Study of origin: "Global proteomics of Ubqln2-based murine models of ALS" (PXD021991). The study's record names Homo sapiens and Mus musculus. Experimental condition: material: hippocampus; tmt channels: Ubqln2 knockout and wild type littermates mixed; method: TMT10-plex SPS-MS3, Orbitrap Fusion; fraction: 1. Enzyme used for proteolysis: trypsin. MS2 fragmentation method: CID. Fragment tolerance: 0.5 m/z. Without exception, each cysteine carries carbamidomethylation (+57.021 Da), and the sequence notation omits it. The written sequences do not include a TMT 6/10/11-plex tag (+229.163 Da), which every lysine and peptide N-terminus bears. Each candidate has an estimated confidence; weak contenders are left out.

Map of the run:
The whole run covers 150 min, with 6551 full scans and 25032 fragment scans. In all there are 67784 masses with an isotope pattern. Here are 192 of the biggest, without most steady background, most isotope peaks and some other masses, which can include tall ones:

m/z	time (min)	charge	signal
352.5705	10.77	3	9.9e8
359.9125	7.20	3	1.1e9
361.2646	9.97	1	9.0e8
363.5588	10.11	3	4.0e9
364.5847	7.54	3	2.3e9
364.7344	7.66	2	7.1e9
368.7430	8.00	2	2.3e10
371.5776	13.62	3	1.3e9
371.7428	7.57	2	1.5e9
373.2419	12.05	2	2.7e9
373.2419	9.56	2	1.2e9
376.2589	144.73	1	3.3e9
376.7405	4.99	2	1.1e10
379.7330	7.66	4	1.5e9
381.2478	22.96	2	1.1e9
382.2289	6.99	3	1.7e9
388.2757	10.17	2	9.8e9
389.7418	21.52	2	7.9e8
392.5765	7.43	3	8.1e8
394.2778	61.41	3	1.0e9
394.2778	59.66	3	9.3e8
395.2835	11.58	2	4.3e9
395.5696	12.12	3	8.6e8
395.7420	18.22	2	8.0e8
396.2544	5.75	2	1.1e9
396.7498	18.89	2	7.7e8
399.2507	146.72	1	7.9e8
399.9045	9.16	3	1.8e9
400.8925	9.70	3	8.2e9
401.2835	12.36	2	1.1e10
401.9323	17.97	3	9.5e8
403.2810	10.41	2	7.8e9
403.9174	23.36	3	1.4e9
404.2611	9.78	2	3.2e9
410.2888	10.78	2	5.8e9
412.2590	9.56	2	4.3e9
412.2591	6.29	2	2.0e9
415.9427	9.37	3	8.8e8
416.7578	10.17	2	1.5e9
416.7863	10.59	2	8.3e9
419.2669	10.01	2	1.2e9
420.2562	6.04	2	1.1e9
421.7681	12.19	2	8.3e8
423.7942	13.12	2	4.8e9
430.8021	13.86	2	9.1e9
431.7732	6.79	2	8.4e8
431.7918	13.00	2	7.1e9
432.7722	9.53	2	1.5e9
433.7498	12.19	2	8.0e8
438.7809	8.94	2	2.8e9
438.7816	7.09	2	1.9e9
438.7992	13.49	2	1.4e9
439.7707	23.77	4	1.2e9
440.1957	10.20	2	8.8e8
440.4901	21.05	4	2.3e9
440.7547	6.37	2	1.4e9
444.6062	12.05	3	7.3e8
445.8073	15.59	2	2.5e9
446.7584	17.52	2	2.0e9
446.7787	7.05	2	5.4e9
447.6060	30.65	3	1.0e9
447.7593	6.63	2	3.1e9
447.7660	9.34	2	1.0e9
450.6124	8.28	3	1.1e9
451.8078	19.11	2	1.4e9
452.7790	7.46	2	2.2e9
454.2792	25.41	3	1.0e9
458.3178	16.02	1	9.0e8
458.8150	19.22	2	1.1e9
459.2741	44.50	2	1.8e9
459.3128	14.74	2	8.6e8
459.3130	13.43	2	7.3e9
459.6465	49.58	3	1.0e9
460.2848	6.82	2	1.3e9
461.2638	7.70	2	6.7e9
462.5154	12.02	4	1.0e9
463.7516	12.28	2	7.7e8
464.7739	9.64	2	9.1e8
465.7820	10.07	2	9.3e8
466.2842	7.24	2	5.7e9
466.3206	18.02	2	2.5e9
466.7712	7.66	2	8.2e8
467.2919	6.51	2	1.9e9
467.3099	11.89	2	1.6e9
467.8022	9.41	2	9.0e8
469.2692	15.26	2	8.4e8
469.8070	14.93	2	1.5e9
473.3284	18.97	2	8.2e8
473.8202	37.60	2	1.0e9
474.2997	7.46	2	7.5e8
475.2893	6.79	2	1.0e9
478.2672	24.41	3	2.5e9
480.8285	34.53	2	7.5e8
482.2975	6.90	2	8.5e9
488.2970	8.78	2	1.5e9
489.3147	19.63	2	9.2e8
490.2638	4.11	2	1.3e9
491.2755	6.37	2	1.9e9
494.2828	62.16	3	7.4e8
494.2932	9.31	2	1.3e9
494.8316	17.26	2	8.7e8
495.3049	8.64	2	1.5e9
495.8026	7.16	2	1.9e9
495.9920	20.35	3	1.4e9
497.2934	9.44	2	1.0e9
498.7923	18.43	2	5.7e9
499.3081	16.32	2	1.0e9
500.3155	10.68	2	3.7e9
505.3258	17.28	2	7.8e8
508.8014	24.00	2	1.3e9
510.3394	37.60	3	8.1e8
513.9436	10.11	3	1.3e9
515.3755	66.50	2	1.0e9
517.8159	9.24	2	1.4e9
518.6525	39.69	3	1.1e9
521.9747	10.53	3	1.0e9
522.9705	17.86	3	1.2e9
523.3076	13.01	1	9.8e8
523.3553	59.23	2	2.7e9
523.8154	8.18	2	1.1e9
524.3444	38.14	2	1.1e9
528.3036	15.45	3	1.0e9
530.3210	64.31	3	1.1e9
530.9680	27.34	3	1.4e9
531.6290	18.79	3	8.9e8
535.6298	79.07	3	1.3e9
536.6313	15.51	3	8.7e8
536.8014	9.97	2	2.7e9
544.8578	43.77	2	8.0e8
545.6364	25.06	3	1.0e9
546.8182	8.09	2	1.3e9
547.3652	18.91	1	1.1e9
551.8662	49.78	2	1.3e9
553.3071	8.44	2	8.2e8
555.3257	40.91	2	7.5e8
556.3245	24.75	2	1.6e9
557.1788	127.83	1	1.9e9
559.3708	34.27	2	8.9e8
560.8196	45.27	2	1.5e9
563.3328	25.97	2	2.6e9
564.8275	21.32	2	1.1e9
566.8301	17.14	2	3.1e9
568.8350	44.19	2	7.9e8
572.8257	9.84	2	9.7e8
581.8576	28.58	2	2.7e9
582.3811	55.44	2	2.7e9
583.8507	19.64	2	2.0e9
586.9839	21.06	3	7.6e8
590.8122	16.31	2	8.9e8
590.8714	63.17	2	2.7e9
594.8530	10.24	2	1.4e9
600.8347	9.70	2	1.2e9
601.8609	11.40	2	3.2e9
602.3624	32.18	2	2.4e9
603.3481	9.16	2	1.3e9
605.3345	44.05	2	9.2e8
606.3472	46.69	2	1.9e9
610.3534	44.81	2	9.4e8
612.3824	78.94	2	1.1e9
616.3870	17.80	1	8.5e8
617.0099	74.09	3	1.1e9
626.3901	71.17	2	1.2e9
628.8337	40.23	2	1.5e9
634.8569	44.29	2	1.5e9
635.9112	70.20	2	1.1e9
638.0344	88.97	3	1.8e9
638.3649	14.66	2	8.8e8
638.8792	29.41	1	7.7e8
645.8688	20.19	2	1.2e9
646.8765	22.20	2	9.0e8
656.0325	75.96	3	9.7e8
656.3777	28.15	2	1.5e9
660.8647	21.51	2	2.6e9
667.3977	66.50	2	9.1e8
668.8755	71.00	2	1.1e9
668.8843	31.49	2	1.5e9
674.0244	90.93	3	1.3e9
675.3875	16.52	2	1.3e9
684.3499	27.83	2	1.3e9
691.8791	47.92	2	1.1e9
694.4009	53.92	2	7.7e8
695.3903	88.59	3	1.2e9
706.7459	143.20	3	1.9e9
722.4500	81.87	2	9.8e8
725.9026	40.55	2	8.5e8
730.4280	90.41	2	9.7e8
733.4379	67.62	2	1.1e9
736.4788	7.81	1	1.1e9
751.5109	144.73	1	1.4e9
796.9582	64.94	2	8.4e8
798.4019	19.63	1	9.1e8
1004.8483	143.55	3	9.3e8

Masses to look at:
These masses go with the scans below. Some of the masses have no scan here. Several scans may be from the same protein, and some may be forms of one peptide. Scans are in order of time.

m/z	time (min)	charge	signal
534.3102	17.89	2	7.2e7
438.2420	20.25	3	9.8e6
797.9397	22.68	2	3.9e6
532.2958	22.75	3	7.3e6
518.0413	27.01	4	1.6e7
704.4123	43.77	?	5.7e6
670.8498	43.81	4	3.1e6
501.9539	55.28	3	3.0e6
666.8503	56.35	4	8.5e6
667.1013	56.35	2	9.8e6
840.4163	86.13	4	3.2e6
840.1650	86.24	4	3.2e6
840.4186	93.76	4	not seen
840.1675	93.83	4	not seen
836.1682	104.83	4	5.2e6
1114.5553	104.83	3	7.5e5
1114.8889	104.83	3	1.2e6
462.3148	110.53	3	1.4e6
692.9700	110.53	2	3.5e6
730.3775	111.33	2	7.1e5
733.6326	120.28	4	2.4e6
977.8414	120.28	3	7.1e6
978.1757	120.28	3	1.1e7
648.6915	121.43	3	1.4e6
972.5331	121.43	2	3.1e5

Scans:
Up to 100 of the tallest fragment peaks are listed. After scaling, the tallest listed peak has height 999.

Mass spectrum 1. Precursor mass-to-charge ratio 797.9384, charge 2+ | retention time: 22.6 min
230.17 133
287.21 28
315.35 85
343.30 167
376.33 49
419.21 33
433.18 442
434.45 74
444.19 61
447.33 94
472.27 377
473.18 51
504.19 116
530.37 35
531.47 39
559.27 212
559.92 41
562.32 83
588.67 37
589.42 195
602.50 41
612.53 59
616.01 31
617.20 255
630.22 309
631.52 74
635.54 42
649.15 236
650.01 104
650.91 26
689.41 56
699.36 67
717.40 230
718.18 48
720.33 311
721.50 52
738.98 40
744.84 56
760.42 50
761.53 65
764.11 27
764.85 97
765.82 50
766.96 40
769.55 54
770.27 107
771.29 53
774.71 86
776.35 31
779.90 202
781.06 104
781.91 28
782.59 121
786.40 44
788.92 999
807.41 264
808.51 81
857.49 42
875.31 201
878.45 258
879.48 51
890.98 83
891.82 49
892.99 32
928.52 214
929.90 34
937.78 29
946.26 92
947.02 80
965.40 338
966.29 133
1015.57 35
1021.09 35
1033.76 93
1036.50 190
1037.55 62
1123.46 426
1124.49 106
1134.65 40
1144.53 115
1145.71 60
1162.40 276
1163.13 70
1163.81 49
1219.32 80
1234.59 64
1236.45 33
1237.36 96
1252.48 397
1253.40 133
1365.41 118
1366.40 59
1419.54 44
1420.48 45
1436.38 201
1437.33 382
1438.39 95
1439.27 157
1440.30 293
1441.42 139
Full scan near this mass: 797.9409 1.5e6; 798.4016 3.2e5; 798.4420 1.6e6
ID: LESASASASEGK, almost certain
Protein: Caskin-1 (Caskin1, Q6P9K8)
Fragment annotation: 343.30: b1 | 376.33: y1 | 433.18: y2 | 444.19: a2 | 472.27: b2 | 473.18: b2 isotope | 559.27: b3 | 562.32: y3 or y10^2+ | 630.22: b4 | 649.15: y4 | 650.01: y4 isotope | 689.41: a5 | 699.36: b5-H2O | 717.40: b5 | 720.33: y5 | 721.50: y5 isotope | 770.27: b6-H2O | 771.29: b6-H2O isotope | 788.92: prec-H2O^2+ | 807.41: y6 | 808.51: y6 isotope | 857.49: b7-H2O | 875.31: b7 | 878.45: y7 | 879.48: y7 isotope | 965.40: y8 | 966.29: y8 isotope | 1015.57: b9-H2O | 1036.50: y9 | 1037.55: y9 isotope | 1123.46: y10 | 1124.49: y10 isotope | 1144.53: b10-H2O | 1145.71: b10-H2O isotope | 1162.40: b10 | 1234.59: y11-H2O | 1252.48: y11 | 1253.40: y11 isotope

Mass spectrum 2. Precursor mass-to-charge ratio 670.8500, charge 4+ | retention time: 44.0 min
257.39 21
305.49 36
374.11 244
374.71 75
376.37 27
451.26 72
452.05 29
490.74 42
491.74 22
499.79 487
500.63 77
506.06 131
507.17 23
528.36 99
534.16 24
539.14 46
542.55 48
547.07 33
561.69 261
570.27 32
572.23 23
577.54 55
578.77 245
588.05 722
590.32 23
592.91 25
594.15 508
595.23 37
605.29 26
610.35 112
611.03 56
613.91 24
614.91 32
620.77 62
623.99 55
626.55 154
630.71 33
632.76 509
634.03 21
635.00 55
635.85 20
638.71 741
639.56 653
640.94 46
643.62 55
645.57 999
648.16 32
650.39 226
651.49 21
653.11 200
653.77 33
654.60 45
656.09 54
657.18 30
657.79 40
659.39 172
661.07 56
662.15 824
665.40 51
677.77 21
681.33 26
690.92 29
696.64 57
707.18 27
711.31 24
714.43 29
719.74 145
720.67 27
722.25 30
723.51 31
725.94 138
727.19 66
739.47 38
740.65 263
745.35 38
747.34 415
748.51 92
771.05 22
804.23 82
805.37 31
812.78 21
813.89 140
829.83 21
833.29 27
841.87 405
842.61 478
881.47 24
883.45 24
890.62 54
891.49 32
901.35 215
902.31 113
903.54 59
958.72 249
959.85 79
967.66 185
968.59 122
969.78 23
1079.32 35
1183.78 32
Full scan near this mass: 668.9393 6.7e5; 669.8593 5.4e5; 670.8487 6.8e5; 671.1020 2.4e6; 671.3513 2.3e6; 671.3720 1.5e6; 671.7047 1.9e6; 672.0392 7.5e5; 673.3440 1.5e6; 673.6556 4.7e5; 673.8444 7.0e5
ID: ARHISSSQELLGDGPPGPGSPM(ox)SR with an M+2 precursor, highly likely
Protein: Caskin-1 (Caskin1, Q6P9K8)
Fragment annotation: 374.11: y7^2+ | 499.79: y10^2+ | 506.06: y4 | 507.17: y4 isotope | 528.36: y11^2+ | 594.15: b3 | 595.23: b3 isotope | 650.39: y6 | 651.49: y6 isotope | 747.34: y7 | 748.51: y7 isotope | 804.23: y8 | 805.37: y8 isotope | 881.47: b6 | 901.35: y9 | 902.31: y9 isotope

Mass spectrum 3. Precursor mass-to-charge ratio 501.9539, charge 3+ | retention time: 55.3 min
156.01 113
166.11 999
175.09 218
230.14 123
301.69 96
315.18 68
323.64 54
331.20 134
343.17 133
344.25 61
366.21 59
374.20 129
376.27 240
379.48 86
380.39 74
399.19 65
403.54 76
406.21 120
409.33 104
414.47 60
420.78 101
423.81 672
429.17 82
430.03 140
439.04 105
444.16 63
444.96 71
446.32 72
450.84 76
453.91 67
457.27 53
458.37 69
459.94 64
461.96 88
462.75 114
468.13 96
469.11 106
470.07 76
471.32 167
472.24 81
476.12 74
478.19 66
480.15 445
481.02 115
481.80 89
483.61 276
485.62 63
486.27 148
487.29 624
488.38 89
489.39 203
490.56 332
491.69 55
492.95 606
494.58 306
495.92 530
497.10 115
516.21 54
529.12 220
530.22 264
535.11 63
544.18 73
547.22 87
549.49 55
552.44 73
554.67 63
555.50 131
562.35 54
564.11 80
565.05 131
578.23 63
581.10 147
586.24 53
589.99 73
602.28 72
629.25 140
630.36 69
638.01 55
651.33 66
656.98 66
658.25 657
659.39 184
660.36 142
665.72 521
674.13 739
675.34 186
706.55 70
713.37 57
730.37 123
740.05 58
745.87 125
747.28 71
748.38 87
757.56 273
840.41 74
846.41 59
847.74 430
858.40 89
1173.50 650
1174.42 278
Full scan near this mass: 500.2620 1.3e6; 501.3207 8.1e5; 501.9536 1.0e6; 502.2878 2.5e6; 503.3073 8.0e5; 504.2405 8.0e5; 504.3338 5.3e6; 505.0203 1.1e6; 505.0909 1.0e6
ID: LWEVTVTDRR, almost certain
Protein: NF-kappa-B inhibitor-interacting Ras-like protein 1 (Nkiras1, Q8CEC5)
Fragment annotation: 166.11: y2^2+ | 175.09: y1 | 323.64: y5^2+ | 331.20: y2 | 343.17: b1 | 374.20: y6^2+ | 420.78: b5-H2O^2+ | 423.81: y7^2+ | 430.03: b5^2+ | 446.32: y3 | 495.92: prec-H2O^3+ | 529.12: b2 or y4-H2O | 530.22: y4-NH3 or b7^2+ | 547.22: y4 | 581.10: y9^2+ | 658.25: b3 | 659.39: b3 isotope | 665.72: b9^2+ | 747.28: y6 | 840.41: b5-H2O | 846.41: y7 | 858.40: b5 | 1173.50: b8 | 1174.42: b8 isotope

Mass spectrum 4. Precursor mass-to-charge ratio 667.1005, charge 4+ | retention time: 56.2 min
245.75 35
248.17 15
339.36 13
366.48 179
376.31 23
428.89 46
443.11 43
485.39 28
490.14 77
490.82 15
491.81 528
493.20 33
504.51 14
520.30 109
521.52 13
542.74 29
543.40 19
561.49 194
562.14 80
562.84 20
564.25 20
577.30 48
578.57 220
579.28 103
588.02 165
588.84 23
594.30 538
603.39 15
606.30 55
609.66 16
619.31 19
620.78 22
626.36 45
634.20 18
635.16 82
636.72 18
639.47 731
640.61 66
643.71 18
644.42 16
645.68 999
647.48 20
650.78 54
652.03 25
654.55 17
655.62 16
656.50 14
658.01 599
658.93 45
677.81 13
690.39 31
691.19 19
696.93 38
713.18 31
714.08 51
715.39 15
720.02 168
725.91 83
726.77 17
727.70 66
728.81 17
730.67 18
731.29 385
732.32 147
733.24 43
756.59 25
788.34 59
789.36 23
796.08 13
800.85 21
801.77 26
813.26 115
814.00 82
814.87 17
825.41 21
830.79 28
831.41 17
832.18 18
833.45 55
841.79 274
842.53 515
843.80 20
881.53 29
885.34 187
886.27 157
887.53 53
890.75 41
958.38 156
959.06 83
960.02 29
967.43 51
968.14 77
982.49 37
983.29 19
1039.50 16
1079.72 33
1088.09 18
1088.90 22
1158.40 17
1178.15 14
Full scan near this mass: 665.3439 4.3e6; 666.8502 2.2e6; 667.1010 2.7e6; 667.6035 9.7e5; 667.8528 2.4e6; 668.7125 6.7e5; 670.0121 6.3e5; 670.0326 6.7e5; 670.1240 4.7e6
ID: ARHISSSQELLGDGPPGPGSPMSR with an M+3 precursor, highly likely; alternatively ARHISSSQ(deam)ELLGDGPPGPGSPMSR with an M+2 precursor, less likely
Protein: Caskin-1 (Caskin1, Q6P9K8)
Fragment annotation (first sequence): 490.14: y4 | 491.81: y10^2+ | 520.30: y11^2+ | 594.30: b3 | 606.30: y13^2+ | 731.29: y7 | 732.32: y7 isotope | 788.34: y8 | 789.36: y8 isotope | 881.53: b6 | 885.34: y9 | 982.49: y10

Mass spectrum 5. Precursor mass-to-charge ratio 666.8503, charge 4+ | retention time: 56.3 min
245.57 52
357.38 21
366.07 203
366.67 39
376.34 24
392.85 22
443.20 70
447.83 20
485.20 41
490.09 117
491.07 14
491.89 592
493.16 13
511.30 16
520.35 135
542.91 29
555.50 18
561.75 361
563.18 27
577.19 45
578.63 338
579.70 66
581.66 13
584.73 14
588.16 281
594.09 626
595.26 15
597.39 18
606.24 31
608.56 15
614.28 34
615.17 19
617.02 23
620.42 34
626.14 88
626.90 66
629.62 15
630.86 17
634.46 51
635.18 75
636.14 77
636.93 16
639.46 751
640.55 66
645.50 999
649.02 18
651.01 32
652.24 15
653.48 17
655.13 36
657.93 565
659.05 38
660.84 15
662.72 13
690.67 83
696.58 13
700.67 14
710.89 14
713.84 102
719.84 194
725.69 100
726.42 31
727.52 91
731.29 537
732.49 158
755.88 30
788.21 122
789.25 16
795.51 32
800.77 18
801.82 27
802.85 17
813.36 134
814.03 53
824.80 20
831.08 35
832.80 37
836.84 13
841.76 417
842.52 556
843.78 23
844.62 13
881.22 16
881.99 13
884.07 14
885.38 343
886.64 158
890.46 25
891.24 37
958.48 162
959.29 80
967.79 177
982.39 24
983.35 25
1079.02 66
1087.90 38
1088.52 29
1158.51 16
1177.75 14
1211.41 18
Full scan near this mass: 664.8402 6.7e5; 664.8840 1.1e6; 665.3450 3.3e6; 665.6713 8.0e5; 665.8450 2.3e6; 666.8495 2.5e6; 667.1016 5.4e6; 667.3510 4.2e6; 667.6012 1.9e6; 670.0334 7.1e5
ID: ARHISSSQELLGDGPPGPGSPMSR with an M+2 precursor, highly likely; alternatively ARHISSSQ(deam)ELLGDGPPGPGSPMSR with an M+1 precursor, less likely
Protein: Caskin-1 (Caskin1, Q6P9K8)
Fragment annotation (first sequence): 245.57: y4^2+ | 366.07: y7^2+ | 443.20: y9^2+ | 490.09: y4 | 491.07: y4 isotope | 491.89: y10^2+ | 520.35: y11^2+ | 594.09: b3 | 595.26: b3 isotope | 606.24: y13^2+ | 719.84: y15^2+ | 726.42: b11^2+ | 731.29: y7 | 732.49: y7 isotope | 788.21: y8 | 789.25: y8 isotope | 885.38: y9 | 891.24: y18^2+ | 982.39: y10

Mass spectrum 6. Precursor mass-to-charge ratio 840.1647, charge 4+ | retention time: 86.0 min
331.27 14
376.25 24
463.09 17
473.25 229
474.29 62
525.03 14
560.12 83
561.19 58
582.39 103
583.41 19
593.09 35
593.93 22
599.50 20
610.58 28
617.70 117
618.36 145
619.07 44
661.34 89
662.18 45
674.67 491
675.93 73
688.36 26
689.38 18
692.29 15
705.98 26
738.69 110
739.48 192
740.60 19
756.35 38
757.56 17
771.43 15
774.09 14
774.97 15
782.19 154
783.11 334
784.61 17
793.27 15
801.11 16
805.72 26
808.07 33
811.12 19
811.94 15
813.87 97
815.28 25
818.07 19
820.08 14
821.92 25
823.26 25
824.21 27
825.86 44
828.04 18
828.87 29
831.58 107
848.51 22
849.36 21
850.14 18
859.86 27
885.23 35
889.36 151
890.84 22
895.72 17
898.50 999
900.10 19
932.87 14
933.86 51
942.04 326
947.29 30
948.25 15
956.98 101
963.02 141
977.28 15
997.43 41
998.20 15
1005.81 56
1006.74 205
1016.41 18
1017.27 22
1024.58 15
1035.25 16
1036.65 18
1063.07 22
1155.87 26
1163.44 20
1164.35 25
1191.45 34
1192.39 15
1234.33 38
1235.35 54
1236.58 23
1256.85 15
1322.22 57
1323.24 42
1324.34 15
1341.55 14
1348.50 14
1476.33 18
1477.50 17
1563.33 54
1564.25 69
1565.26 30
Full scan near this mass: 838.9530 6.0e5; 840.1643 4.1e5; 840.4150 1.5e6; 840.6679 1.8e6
ID: TPQSLEMM(ox)AIESPPPSEPAAAECQSPK, more likely than not; alternatively TPQSLEM(ox)MAIESPPPSEPAAAECQSPK, less likely
Protein: Caskin-1 (Caskin1, Q6P9K8)
Fragment annotation (first sequence): 376.25: y1 | 473.25: y2 | 474.29: y2 isotope | 560.12: y3 or y8^2+ | 582.39: b8^2+ | 617.70: b9^2+ | 674.67: b10^2+ | 688.36: y4 | 756.35: b5 | 782.19: b12^2+ | 821.92: b13-H2O^2+ | 848.51: y5 | 889.36: y15-NH3^2+ or y15-H2O^2+ | 1163.44: b8

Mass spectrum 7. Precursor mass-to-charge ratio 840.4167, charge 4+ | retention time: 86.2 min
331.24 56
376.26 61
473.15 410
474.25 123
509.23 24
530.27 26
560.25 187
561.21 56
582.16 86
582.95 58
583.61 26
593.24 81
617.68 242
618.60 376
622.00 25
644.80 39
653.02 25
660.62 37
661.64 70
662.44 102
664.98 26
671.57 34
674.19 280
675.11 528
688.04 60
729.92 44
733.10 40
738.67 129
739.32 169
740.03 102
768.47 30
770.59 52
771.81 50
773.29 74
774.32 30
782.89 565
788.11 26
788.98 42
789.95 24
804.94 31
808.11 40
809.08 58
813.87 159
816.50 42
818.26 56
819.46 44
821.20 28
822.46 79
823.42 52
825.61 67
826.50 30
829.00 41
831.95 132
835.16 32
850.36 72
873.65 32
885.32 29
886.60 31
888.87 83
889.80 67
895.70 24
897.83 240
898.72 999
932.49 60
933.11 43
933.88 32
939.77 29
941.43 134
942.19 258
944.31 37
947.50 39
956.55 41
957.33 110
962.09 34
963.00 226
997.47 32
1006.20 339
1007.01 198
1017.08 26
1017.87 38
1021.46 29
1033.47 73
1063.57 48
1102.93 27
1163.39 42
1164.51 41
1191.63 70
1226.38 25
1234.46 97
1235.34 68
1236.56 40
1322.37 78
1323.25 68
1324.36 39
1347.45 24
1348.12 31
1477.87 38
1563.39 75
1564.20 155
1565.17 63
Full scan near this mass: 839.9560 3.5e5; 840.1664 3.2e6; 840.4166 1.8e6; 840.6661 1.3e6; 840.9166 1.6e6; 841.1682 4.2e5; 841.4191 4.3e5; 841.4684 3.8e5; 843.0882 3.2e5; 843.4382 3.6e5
ID: TPQ(deam)SLEM(ox)MAIESPPPSEPAAAECQSPK, less likely; alternatively TPQ(deam)SLEMM(ox)AIESPPPSEPAAAECQSPK, less likely; alternatively TPQSLEMM(ox)AIESPPPSEPAAAECQSPK with an M+1 precursor, less likely
Protein: Caskin-1 (Caskin1, Q6P9K8)
Fragment annotation (first sequence): 331.24: b1 | 376.26: y1 | 473.15: y2 | 474.25: y2 isotope | 560.25: y3 or y8^2+ | 618.60: b9^2+ | 675.11: b10^2+ | 739.32: b5-H2O or b11^2+ | 782.89: b12^2+ | 886.60: b6 | 888.87: y15-H2O^2+ | 897.83: y15^2+ | 941.43: y16^2+ | 963.00: b16-H2O^2+ | 1006.20: y17^2+ | 1033.47: b7

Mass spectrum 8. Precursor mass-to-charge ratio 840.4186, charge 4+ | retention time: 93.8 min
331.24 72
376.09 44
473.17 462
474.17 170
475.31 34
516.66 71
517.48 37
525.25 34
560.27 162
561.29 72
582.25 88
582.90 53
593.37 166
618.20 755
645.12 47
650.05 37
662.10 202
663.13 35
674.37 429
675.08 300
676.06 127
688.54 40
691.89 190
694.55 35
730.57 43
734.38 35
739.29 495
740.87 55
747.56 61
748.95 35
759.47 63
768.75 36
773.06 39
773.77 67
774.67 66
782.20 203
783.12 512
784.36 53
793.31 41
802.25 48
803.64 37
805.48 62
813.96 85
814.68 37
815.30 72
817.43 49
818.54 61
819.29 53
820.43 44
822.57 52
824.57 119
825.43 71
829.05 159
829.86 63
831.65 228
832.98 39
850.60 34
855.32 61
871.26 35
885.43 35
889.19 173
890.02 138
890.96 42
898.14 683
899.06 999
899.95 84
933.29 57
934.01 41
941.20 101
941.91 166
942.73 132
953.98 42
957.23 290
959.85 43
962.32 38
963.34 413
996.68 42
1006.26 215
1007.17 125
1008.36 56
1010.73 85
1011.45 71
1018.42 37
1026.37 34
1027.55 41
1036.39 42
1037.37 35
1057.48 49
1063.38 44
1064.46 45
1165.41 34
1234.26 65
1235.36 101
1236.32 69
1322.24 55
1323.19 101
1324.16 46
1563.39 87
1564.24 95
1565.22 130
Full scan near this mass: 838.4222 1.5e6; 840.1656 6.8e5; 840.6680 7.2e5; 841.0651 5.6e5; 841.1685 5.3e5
ID: TPQSLEM(ox)MAIESPPPSEPAAAECQSPK with an M+1 precursor, more likely than not; alternatively TPQSLEMM(ox)AIESPPPSEPAAAECQSPK with an M+1 precursor, less likely
Protein: Caskin-1 (Caskin1, Q6P9K8)
Fragment annotation (first sequence): 331.24: b1 | 473.17: y2 | 474.17: y2 isotope | 560.27: y3 | 561.29: y3 isotope | 582.25: b8^2+ | 674.37: b10^2+ | 688.54: y4 | 739.29: b5-NH3 or b11^2+ | 885.43: b6 | 889.19: y15-H2O^2+ | 898.14: y15^2+ | 941.91: y16^2+ | 1006.26: y17^2+

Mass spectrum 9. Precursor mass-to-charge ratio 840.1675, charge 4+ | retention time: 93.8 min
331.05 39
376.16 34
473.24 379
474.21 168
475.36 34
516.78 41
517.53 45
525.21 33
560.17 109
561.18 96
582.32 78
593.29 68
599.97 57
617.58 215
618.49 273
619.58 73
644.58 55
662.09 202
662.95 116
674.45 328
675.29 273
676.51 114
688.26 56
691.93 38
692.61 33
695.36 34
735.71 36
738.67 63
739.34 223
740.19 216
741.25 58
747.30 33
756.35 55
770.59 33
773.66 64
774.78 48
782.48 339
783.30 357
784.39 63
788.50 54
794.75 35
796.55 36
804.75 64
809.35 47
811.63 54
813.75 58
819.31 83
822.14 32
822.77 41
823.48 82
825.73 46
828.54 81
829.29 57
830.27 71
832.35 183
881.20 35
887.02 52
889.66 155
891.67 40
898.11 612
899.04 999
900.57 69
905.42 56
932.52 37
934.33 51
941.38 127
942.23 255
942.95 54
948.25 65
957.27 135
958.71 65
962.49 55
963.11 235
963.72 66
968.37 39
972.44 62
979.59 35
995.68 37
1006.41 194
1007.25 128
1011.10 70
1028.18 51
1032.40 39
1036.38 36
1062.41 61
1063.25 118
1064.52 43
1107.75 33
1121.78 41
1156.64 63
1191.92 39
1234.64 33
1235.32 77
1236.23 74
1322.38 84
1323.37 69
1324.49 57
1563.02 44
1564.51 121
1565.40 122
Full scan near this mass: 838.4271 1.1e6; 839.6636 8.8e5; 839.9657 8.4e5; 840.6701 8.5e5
ID: TPQSLEM(ox)MAIESPPPSEPAAAECQSPK, highly likely; alternatively TPQSLEMM(ox)AIESPPPSEPAAAECQSPK, less likely
Protein: Caskin-1 (Caskin1, Q6P9K8)
Fragment annotation (first sequence): 376.16: y1 | 473.24: y2 | 560.17: y3 or y8^2+ | 674.45: b10^2+ | 739.34: b5-NH3 or b11^2+ | 756.35: b5 | 782.48: b12^2+ | 898.11: y15^2+ | 941.38: y16^2+ | 1006.41: y17^2+ | 1032.40: b7 | 1234.64: b9

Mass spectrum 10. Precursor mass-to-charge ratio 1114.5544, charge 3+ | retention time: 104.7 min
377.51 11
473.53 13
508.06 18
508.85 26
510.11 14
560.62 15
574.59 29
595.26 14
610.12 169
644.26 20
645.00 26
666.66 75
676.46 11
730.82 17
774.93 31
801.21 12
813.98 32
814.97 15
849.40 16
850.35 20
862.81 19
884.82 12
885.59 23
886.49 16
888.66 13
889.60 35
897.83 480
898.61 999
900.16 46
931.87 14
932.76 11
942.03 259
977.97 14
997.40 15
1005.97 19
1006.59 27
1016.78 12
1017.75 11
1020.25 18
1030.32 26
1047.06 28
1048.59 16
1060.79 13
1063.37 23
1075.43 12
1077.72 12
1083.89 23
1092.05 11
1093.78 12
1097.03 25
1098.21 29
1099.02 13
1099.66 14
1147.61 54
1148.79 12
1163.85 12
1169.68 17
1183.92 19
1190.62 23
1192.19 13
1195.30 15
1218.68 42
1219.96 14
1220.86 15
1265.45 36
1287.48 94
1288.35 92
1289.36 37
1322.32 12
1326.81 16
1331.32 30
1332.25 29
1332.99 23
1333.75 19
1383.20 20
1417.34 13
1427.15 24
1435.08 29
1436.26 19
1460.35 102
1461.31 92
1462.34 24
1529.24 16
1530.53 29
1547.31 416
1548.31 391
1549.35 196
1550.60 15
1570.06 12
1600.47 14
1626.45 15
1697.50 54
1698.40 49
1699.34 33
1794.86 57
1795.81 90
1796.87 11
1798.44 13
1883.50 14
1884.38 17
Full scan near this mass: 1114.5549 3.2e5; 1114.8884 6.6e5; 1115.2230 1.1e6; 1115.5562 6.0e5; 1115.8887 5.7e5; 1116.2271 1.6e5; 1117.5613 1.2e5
ID: TPQSLEMMAIESPPPSEPAAAECQSPK, almost certain
Protein: Caskin-1 (Caskin1, Q6P9K8)
Fragment annotation: 610.12: b9^2+ | 813.98: b13-H2O^2+ | 897.83: y15^2+ | 1030.32: y7-H2O | 1098.21: y19^2+ | 1218.68: b9 | 1287.48: y10 | 1288.35: y10 isotope | 1435.08: b25^2+ | 1460.35: b11 | 1461.31: b11 isotope | 1530.53: b12-NH3 | 1547.31: b12 | 1548.31: b12 isotope | 1697.50: y14 | 1698.40: y14 isotope | 1794.86: y15

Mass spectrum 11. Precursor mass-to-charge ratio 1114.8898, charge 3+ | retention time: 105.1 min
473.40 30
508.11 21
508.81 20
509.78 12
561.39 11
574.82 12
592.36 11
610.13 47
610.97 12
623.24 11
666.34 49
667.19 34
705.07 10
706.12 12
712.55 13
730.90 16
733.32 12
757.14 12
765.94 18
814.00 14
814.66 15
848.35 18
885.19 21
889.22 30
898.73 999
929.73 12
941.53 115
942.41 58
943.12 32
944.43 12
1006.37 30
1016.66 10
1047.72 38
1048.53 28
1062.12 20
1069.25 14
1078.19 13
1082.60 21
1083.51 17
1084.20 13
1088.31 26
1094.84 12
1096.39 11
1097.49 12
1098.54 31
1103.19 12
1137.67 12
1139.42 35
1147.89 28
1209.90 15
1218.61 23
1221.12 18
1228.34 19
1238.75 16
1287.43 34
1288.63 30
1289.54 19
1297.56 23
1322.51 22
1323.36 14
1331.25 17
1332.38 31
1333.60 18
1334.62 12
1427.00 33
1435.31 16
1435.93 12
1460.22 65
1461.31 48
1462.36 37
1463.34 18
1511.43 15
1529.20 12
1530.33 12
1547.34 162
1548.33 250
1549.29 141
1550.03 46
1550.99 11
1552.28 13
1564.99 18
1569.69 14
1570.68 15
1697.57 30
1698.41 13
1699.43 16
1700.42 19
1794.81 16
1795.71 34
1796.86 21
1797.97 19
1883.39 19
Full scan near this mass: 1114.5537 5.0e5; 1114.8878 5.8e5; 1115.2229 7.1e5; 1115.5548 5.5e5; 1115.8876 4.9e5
ID: TPQSLEMMAIESPPPSEPAAAECQSPK with an M+1 precursor, highly likely
Protein: Caskin-1 (Caskin1, Q6P9K8)
Fragment annotation: 473.40: y2 | 885.19: b6 | 941.53: y16^2+ | 1218.61: b9 | 1287.43: y10 | 1288.63: y10 isotope | 1547.34: b12 | 1697.57: y14 | 1698.41: y14 isotope

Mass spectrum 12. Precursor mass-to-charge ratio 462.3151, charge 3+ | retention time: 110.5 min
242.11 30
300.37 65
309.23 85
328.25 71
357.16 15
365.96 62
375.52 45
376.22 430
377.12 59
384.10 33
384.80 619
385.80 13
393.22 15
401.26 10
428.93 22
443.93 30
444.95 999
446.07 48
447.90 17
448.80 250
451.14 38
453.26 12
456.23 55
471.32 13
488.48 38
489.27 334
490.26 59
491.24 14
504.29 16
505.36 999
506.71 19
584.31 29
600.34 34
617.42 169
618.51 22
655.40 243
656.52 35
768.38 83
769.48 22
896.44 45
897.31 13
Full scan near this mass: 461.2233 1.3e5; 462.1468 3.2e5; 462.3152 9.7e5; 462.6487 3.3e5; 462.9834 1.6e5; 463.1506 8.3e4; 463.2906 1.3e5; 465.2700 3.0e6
ID: AGILAIQLK, almost certain
Protein: Trafficking protein particle complex subunit 11 (Trappc11, B2RXC1)
Fragment annotation: 309.23: y3^2+ | 328.25: b5^2+ | 365.96: y4^2+ | 376.22: y1 | 377.12: y1 isotope | 384.80: b6^2+ | 448.80: b7^2+ | 489.27: y2 | 490.26: y2 isotope | 505.36: b8^2+ | 584.31: b4 | 600.34: y3-NH3 | 617.42: y3 | 618.51: y3 isotope | 655.40: b5 | 656.52: b5 isotope | 768.38: b6 | 769.48: b6 isotope | 896.44: b7 | 897.31: b7 isotope

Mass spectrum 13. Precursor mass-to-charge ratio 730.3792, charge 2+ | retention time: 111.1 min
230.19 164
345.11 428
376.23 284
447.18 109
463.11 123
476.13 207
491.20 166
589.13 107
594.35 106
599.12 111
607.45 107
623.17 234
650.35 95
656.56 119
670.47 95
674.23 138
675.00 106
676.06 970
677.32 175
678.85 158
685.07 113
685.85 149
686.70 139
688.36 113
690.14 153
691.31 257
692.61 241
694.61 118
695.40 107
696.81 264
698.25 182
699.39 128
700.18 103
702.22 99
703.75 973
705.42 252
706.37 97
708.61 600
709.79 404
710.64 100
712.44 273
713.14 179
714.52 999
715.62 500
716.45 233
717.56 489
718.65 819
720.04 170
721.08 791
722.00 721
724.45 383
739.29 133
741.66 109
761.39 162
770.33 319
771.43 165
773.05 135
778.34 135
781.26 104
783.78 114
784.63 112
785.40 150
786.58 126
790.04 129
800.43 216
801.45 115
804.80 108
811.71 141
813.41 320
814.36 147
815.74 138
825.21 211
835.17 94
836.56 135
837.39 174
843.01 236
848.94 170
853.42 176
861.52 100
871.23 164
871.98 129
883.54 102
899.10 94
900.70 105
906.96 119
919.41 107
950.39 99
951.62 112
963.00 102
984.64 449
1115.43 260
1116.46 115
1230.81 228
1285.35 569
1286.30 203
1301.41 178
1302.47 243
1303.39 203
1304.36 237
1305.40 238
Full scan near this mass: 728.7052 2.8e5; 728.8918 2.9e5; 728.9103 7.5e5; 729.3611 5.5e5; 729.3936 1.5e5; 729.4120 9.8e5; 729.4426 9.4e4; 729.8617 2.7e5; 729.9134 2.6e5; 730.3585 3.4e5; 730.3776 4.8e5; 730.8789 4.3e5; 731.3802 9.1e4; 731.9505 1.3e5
ID: DMFFTLSVDR, almost certain
Protein: Polyisoprenoid diphosphate/phosphate phosphohydrolase PLPP6 (Plpp6, Q9D4F2)
Fragment annotation: 345.11: b1 | 476.13: b2 or y4 | 589.13: y5 | 623.17: b3 | 690.14: y6 | 721.08: prec-H2O^2+ | 770.33: b4 | 771.43: b4 isotope | 837.39: y7 | 853.42: b5-H2O | 871.23: b5 | 984.64: y8 | 1115.43: y9 | 1116.46: y9 isotope | 1285.35: b9 | 1286.30: b9 isotope

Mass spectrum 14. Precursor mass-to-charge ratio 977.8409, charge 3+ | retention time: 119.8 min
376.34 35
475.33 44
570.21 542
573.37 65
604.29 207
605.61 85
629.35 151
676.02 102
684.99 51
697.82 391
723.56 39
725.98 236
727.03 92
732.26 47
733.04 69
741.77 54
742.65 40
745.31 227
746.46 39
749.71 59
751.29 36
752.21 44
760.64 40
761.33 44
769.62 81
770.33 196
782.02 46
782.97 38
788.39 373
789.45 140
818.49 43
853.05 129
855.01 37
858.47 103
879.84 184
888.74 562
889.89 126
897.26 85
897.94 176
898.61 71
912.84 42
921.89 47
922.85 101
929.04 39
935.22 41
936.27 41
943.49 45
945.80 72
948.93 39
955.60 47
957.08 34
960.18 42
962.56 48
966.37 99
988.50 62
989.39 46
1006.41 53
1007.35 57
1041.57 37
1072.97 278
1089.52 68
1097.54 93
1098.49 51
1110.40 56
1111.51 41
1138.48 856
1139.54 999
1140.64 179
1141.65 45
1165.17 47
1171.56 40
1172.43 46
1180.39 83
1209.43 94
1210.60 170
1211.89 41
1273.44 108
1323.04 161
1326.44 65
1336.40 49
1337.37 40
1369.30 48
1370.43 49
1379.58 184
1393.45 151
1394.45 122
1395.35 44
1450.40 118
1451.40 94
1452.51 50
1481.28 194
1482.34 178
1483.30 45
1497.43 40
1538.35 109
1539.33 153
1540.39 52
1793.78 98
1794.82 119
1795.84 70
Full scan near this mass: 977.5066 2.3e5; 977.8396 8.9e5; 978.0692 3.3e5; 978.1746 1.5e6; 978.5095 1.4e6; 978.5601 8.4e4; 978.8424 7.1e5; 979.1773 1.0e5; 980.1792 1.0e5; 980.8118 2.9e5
ID: TGSEPSPPQGGGSLGPSAPPEEIWVLR, highly likely
Protein: Caskin-1 (Caskin1, Q6P9K8)
Fragment annotation: 475.33: b3 | 570.21: y9^2+ | 573.37: y4 | 604.29: b4 | 605.61: y10^2+ | 697.82: y12^2+ | 725.98: y13^2+ | 769.62: b15^2+ | 788.39: b6 | 789.45: b6 isotope | 818.49: b16^2+ | 853.05: b17-H2O^2+ | 888.74: b18-H2O^2+ | 897.94: b18^2+ | 966.37: y19-H2O^2+ | 1041.57: y8 | 1072.97: y21^2+ | 1110.40: b9 | 1111.51: b9 isotope | 1138.48: y9 | 1139.54: a10 | 1180.39: b23^2+ | 1209.43: y10 | 1273.44: b24^2+ | 1323.04: b25^2+ | 1379.58: b26^2+ | 1393.45: y12 | 1394.45: y12 isotope | 1450.40: y13 | 1451.40: y13 isotope | 1793.78: b18 | 1794.82: b18 isotope

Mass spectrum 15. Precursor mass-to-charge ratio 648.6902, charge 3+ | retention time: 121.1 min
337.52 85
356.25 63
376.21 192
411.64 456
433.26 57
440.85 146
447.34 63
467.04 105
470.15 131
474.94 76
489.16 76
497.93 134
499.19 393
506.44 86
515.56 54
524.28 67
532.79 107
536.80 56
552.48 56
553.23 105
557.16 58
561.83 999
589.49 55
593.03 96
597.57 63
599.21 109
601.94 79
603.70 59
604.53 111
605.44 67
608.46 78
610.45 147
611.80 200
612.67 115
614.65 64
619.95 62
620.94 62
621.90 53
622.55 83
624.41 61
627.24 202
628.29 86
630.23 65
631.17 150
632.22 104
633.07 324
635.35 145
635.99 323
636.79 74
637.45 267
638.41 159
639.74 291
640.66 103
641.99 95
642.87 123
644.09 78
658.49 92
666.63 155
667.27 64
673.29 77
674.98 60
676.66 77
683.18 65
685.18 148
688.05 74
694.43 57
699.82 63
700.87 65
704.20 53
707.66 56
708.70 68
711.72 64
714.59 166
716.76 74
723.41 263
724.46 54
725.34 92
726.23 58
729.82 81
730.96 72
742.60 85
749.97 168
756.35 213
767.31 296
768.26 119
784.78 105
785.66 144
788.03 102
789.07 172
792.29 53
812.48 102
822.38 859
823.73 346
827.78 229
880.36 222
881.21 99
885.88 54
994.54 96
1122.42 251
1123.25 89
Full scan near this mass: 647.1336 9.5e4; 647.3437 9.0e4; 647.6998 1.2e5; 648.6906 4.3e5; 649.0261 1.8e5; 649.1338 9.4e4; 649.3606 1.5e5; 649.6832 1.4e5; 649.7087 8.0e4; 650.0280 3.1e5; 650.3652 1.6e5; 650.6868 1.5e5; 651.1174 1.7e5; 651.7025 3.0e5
ID: FCTELNQPILPNIR, almost certain
Protein: Endonuclease/exonuclease/phosphatase family domain-containing protein 1 (Eepd1, Q3TGW2)
Fragment annotation: 411.64: y7^2+ | 499.19: y4 | 532.79: y9^2+ | 561.83: b7^2+ | 610.45: b8^2+ | 642.87: prec-H2O^3+ | 723.41: b10^2+ | 725.34: y6 | 767.31: b4 | 768.26: b4 isotope | 784.78: y13^2+ | 822.38: y7 | 880.36: b5 | 881.21: b5 isotope | 994.54: b6 | 1122.42: b7 | 1123.25: b7 isotope

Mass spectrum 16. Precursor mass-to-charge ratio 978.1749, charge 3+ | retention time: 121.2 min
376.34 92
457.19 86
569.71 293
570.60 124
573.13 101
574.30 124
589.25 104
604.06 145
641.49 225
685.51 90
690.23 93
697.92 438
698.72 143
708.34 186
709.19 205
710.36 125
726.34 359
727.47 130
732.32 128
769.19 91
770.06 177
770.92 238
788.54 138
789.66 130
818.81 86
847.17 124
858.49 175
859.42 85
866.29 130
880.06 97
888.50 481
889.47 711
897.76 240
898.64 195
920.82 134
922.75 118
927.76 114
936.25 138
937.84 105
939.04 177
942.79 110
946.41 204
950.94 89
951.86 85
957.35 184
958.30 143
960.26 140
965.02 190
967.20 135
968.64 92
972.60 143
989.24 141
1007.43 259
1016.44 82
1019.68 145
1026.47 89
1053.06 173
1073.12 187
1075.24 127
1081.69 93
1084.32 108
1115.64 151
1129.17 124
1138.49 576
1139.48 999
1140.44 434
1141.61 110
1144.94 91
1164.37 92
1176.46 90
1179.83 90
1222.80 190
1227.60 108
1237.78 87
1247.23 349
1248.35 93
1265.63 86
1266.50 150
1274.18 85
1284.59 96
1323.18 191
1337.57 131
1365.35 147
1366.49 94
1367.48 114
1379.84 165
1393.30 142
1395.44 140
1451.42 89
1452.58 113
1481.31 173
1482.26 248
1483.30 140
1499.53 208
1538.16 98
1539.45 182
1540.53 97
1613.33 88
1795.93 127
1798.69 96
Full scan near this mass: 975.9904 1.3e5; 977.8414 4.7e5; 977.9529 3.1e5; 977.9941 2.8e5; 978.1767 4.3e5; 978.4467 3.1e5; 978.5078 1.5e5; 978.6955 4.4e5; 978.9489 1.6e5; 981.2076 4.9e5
ID: TGSEPSPPQGGGSLGPSAPPEEIWVLR with an M+1 precursor, less likely; alternatively TGSEPSPPQ(deam)GGGSLGPSAPPEEIWVLR, less likely
Protein: Caskin-1 (Caskin1, Q6P9K8), if the peptide is right
Fragment annotation (first sequence): 726.34: y13^2+ | 770.06: b15^2+ | 788.54: b6 | 888.50: b18-H2O^2+ | 897.76: b18^2+ | 1138.49: y9

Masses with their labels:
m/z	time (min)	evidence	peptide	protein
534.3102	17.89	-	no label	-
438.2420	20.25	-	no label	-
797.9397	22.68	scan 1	LESASASASEGK	Caskin1
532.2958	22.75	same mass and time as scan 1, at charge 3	LESASASASEGK	Caskin1
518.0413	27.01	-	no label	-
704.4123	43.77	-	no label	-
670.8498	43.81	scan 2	ARHISSSQELLGDGPPGPGSPM(ox)SR with an M+2 precursor	Caskin1
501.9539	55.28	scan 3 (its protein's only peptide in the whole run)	LWEVTVTDRR	Nkiras1 (rests on one peptide)
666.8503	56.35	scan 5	ARHISSSQELLGDGPPGPGSPMSR with an M+2 precursor	Caskin1
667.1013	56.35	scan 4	ARHISSSQELLGDGPPGPGSPMSR with an M+3 precursor	Caskin1
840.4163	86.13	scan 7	TPQ(deam)SLEM(ox)MAIESPPPSEPAAAECQSPK (modification uncertain)	Caskin1
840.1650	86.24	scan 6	TPQSLEMM(ox)AIESPPPSEPAAAECQSPK (site uncertain)	Caskin1
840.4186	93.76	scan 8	TPQSLEM(ox)MAIESPPPSEPAAAECQSPK with an M+1 precursor (site uncertain)	Caskin1
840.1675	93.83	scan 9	TPQSLEM(ox)MAIESPPPSEPAAAECQSPK (site uncertain)	Caskin1
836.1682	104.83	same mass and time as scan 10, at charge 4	TPQSLEMMAIESPPPSEPAAAECQSPK	Caskin1
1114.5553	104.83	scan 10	TPQSLEMMAIESPPPSEPAAAECQSPK	Caskin1
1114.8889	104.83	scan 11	TPQSLEMMAIESPPPSEPAAAECQSPK with an M+1 precursor	Caskin1
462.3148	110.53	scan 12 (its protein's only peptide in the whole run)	AGILAIQLK	Trappc11 (rests on one peptide)
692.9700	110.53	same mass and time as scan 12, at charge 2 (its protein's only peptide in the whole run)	AGILAIQLK	Trappc11 (rests on one peptide)
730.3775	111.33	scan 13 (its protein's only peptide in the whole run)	DMFFTLSVDR	Plpp6 (rests on one peptide)
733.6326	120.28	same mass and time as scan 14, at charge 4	TGSEPSPPQGGGSLGPSAPPEEIWVLR	Caskin1
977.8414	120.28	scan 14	TGSEPSPPQGGGSLGPSAPPEEIWVLR	Caskin1
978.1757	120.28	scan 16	TGSEPSPPQGGGSLGPSAPPEEIWVLR with an M+1 precursor (only a guess)	Caskin1, if the peptide is right
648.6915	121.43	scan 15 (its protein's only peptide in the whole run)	FCTELNQPILPNIR	Eepd1 (rests on one peptide)
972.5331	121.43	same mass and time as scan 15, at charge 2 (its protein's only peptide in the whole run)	FCTELNQPILPNIR	Eepd1 (rests on one peptide)

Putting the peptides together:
- Scans 1, 2, 4, 5, 6, 7, 8, 9, 10, 11 and 14: 4 peptides of Caskin-1 (Caskin1, Q6P9K8). These scans cover residues 353-379, 465-476, 626-652 and 704-727 of its 1431 residues. Scan 16 may belong here too.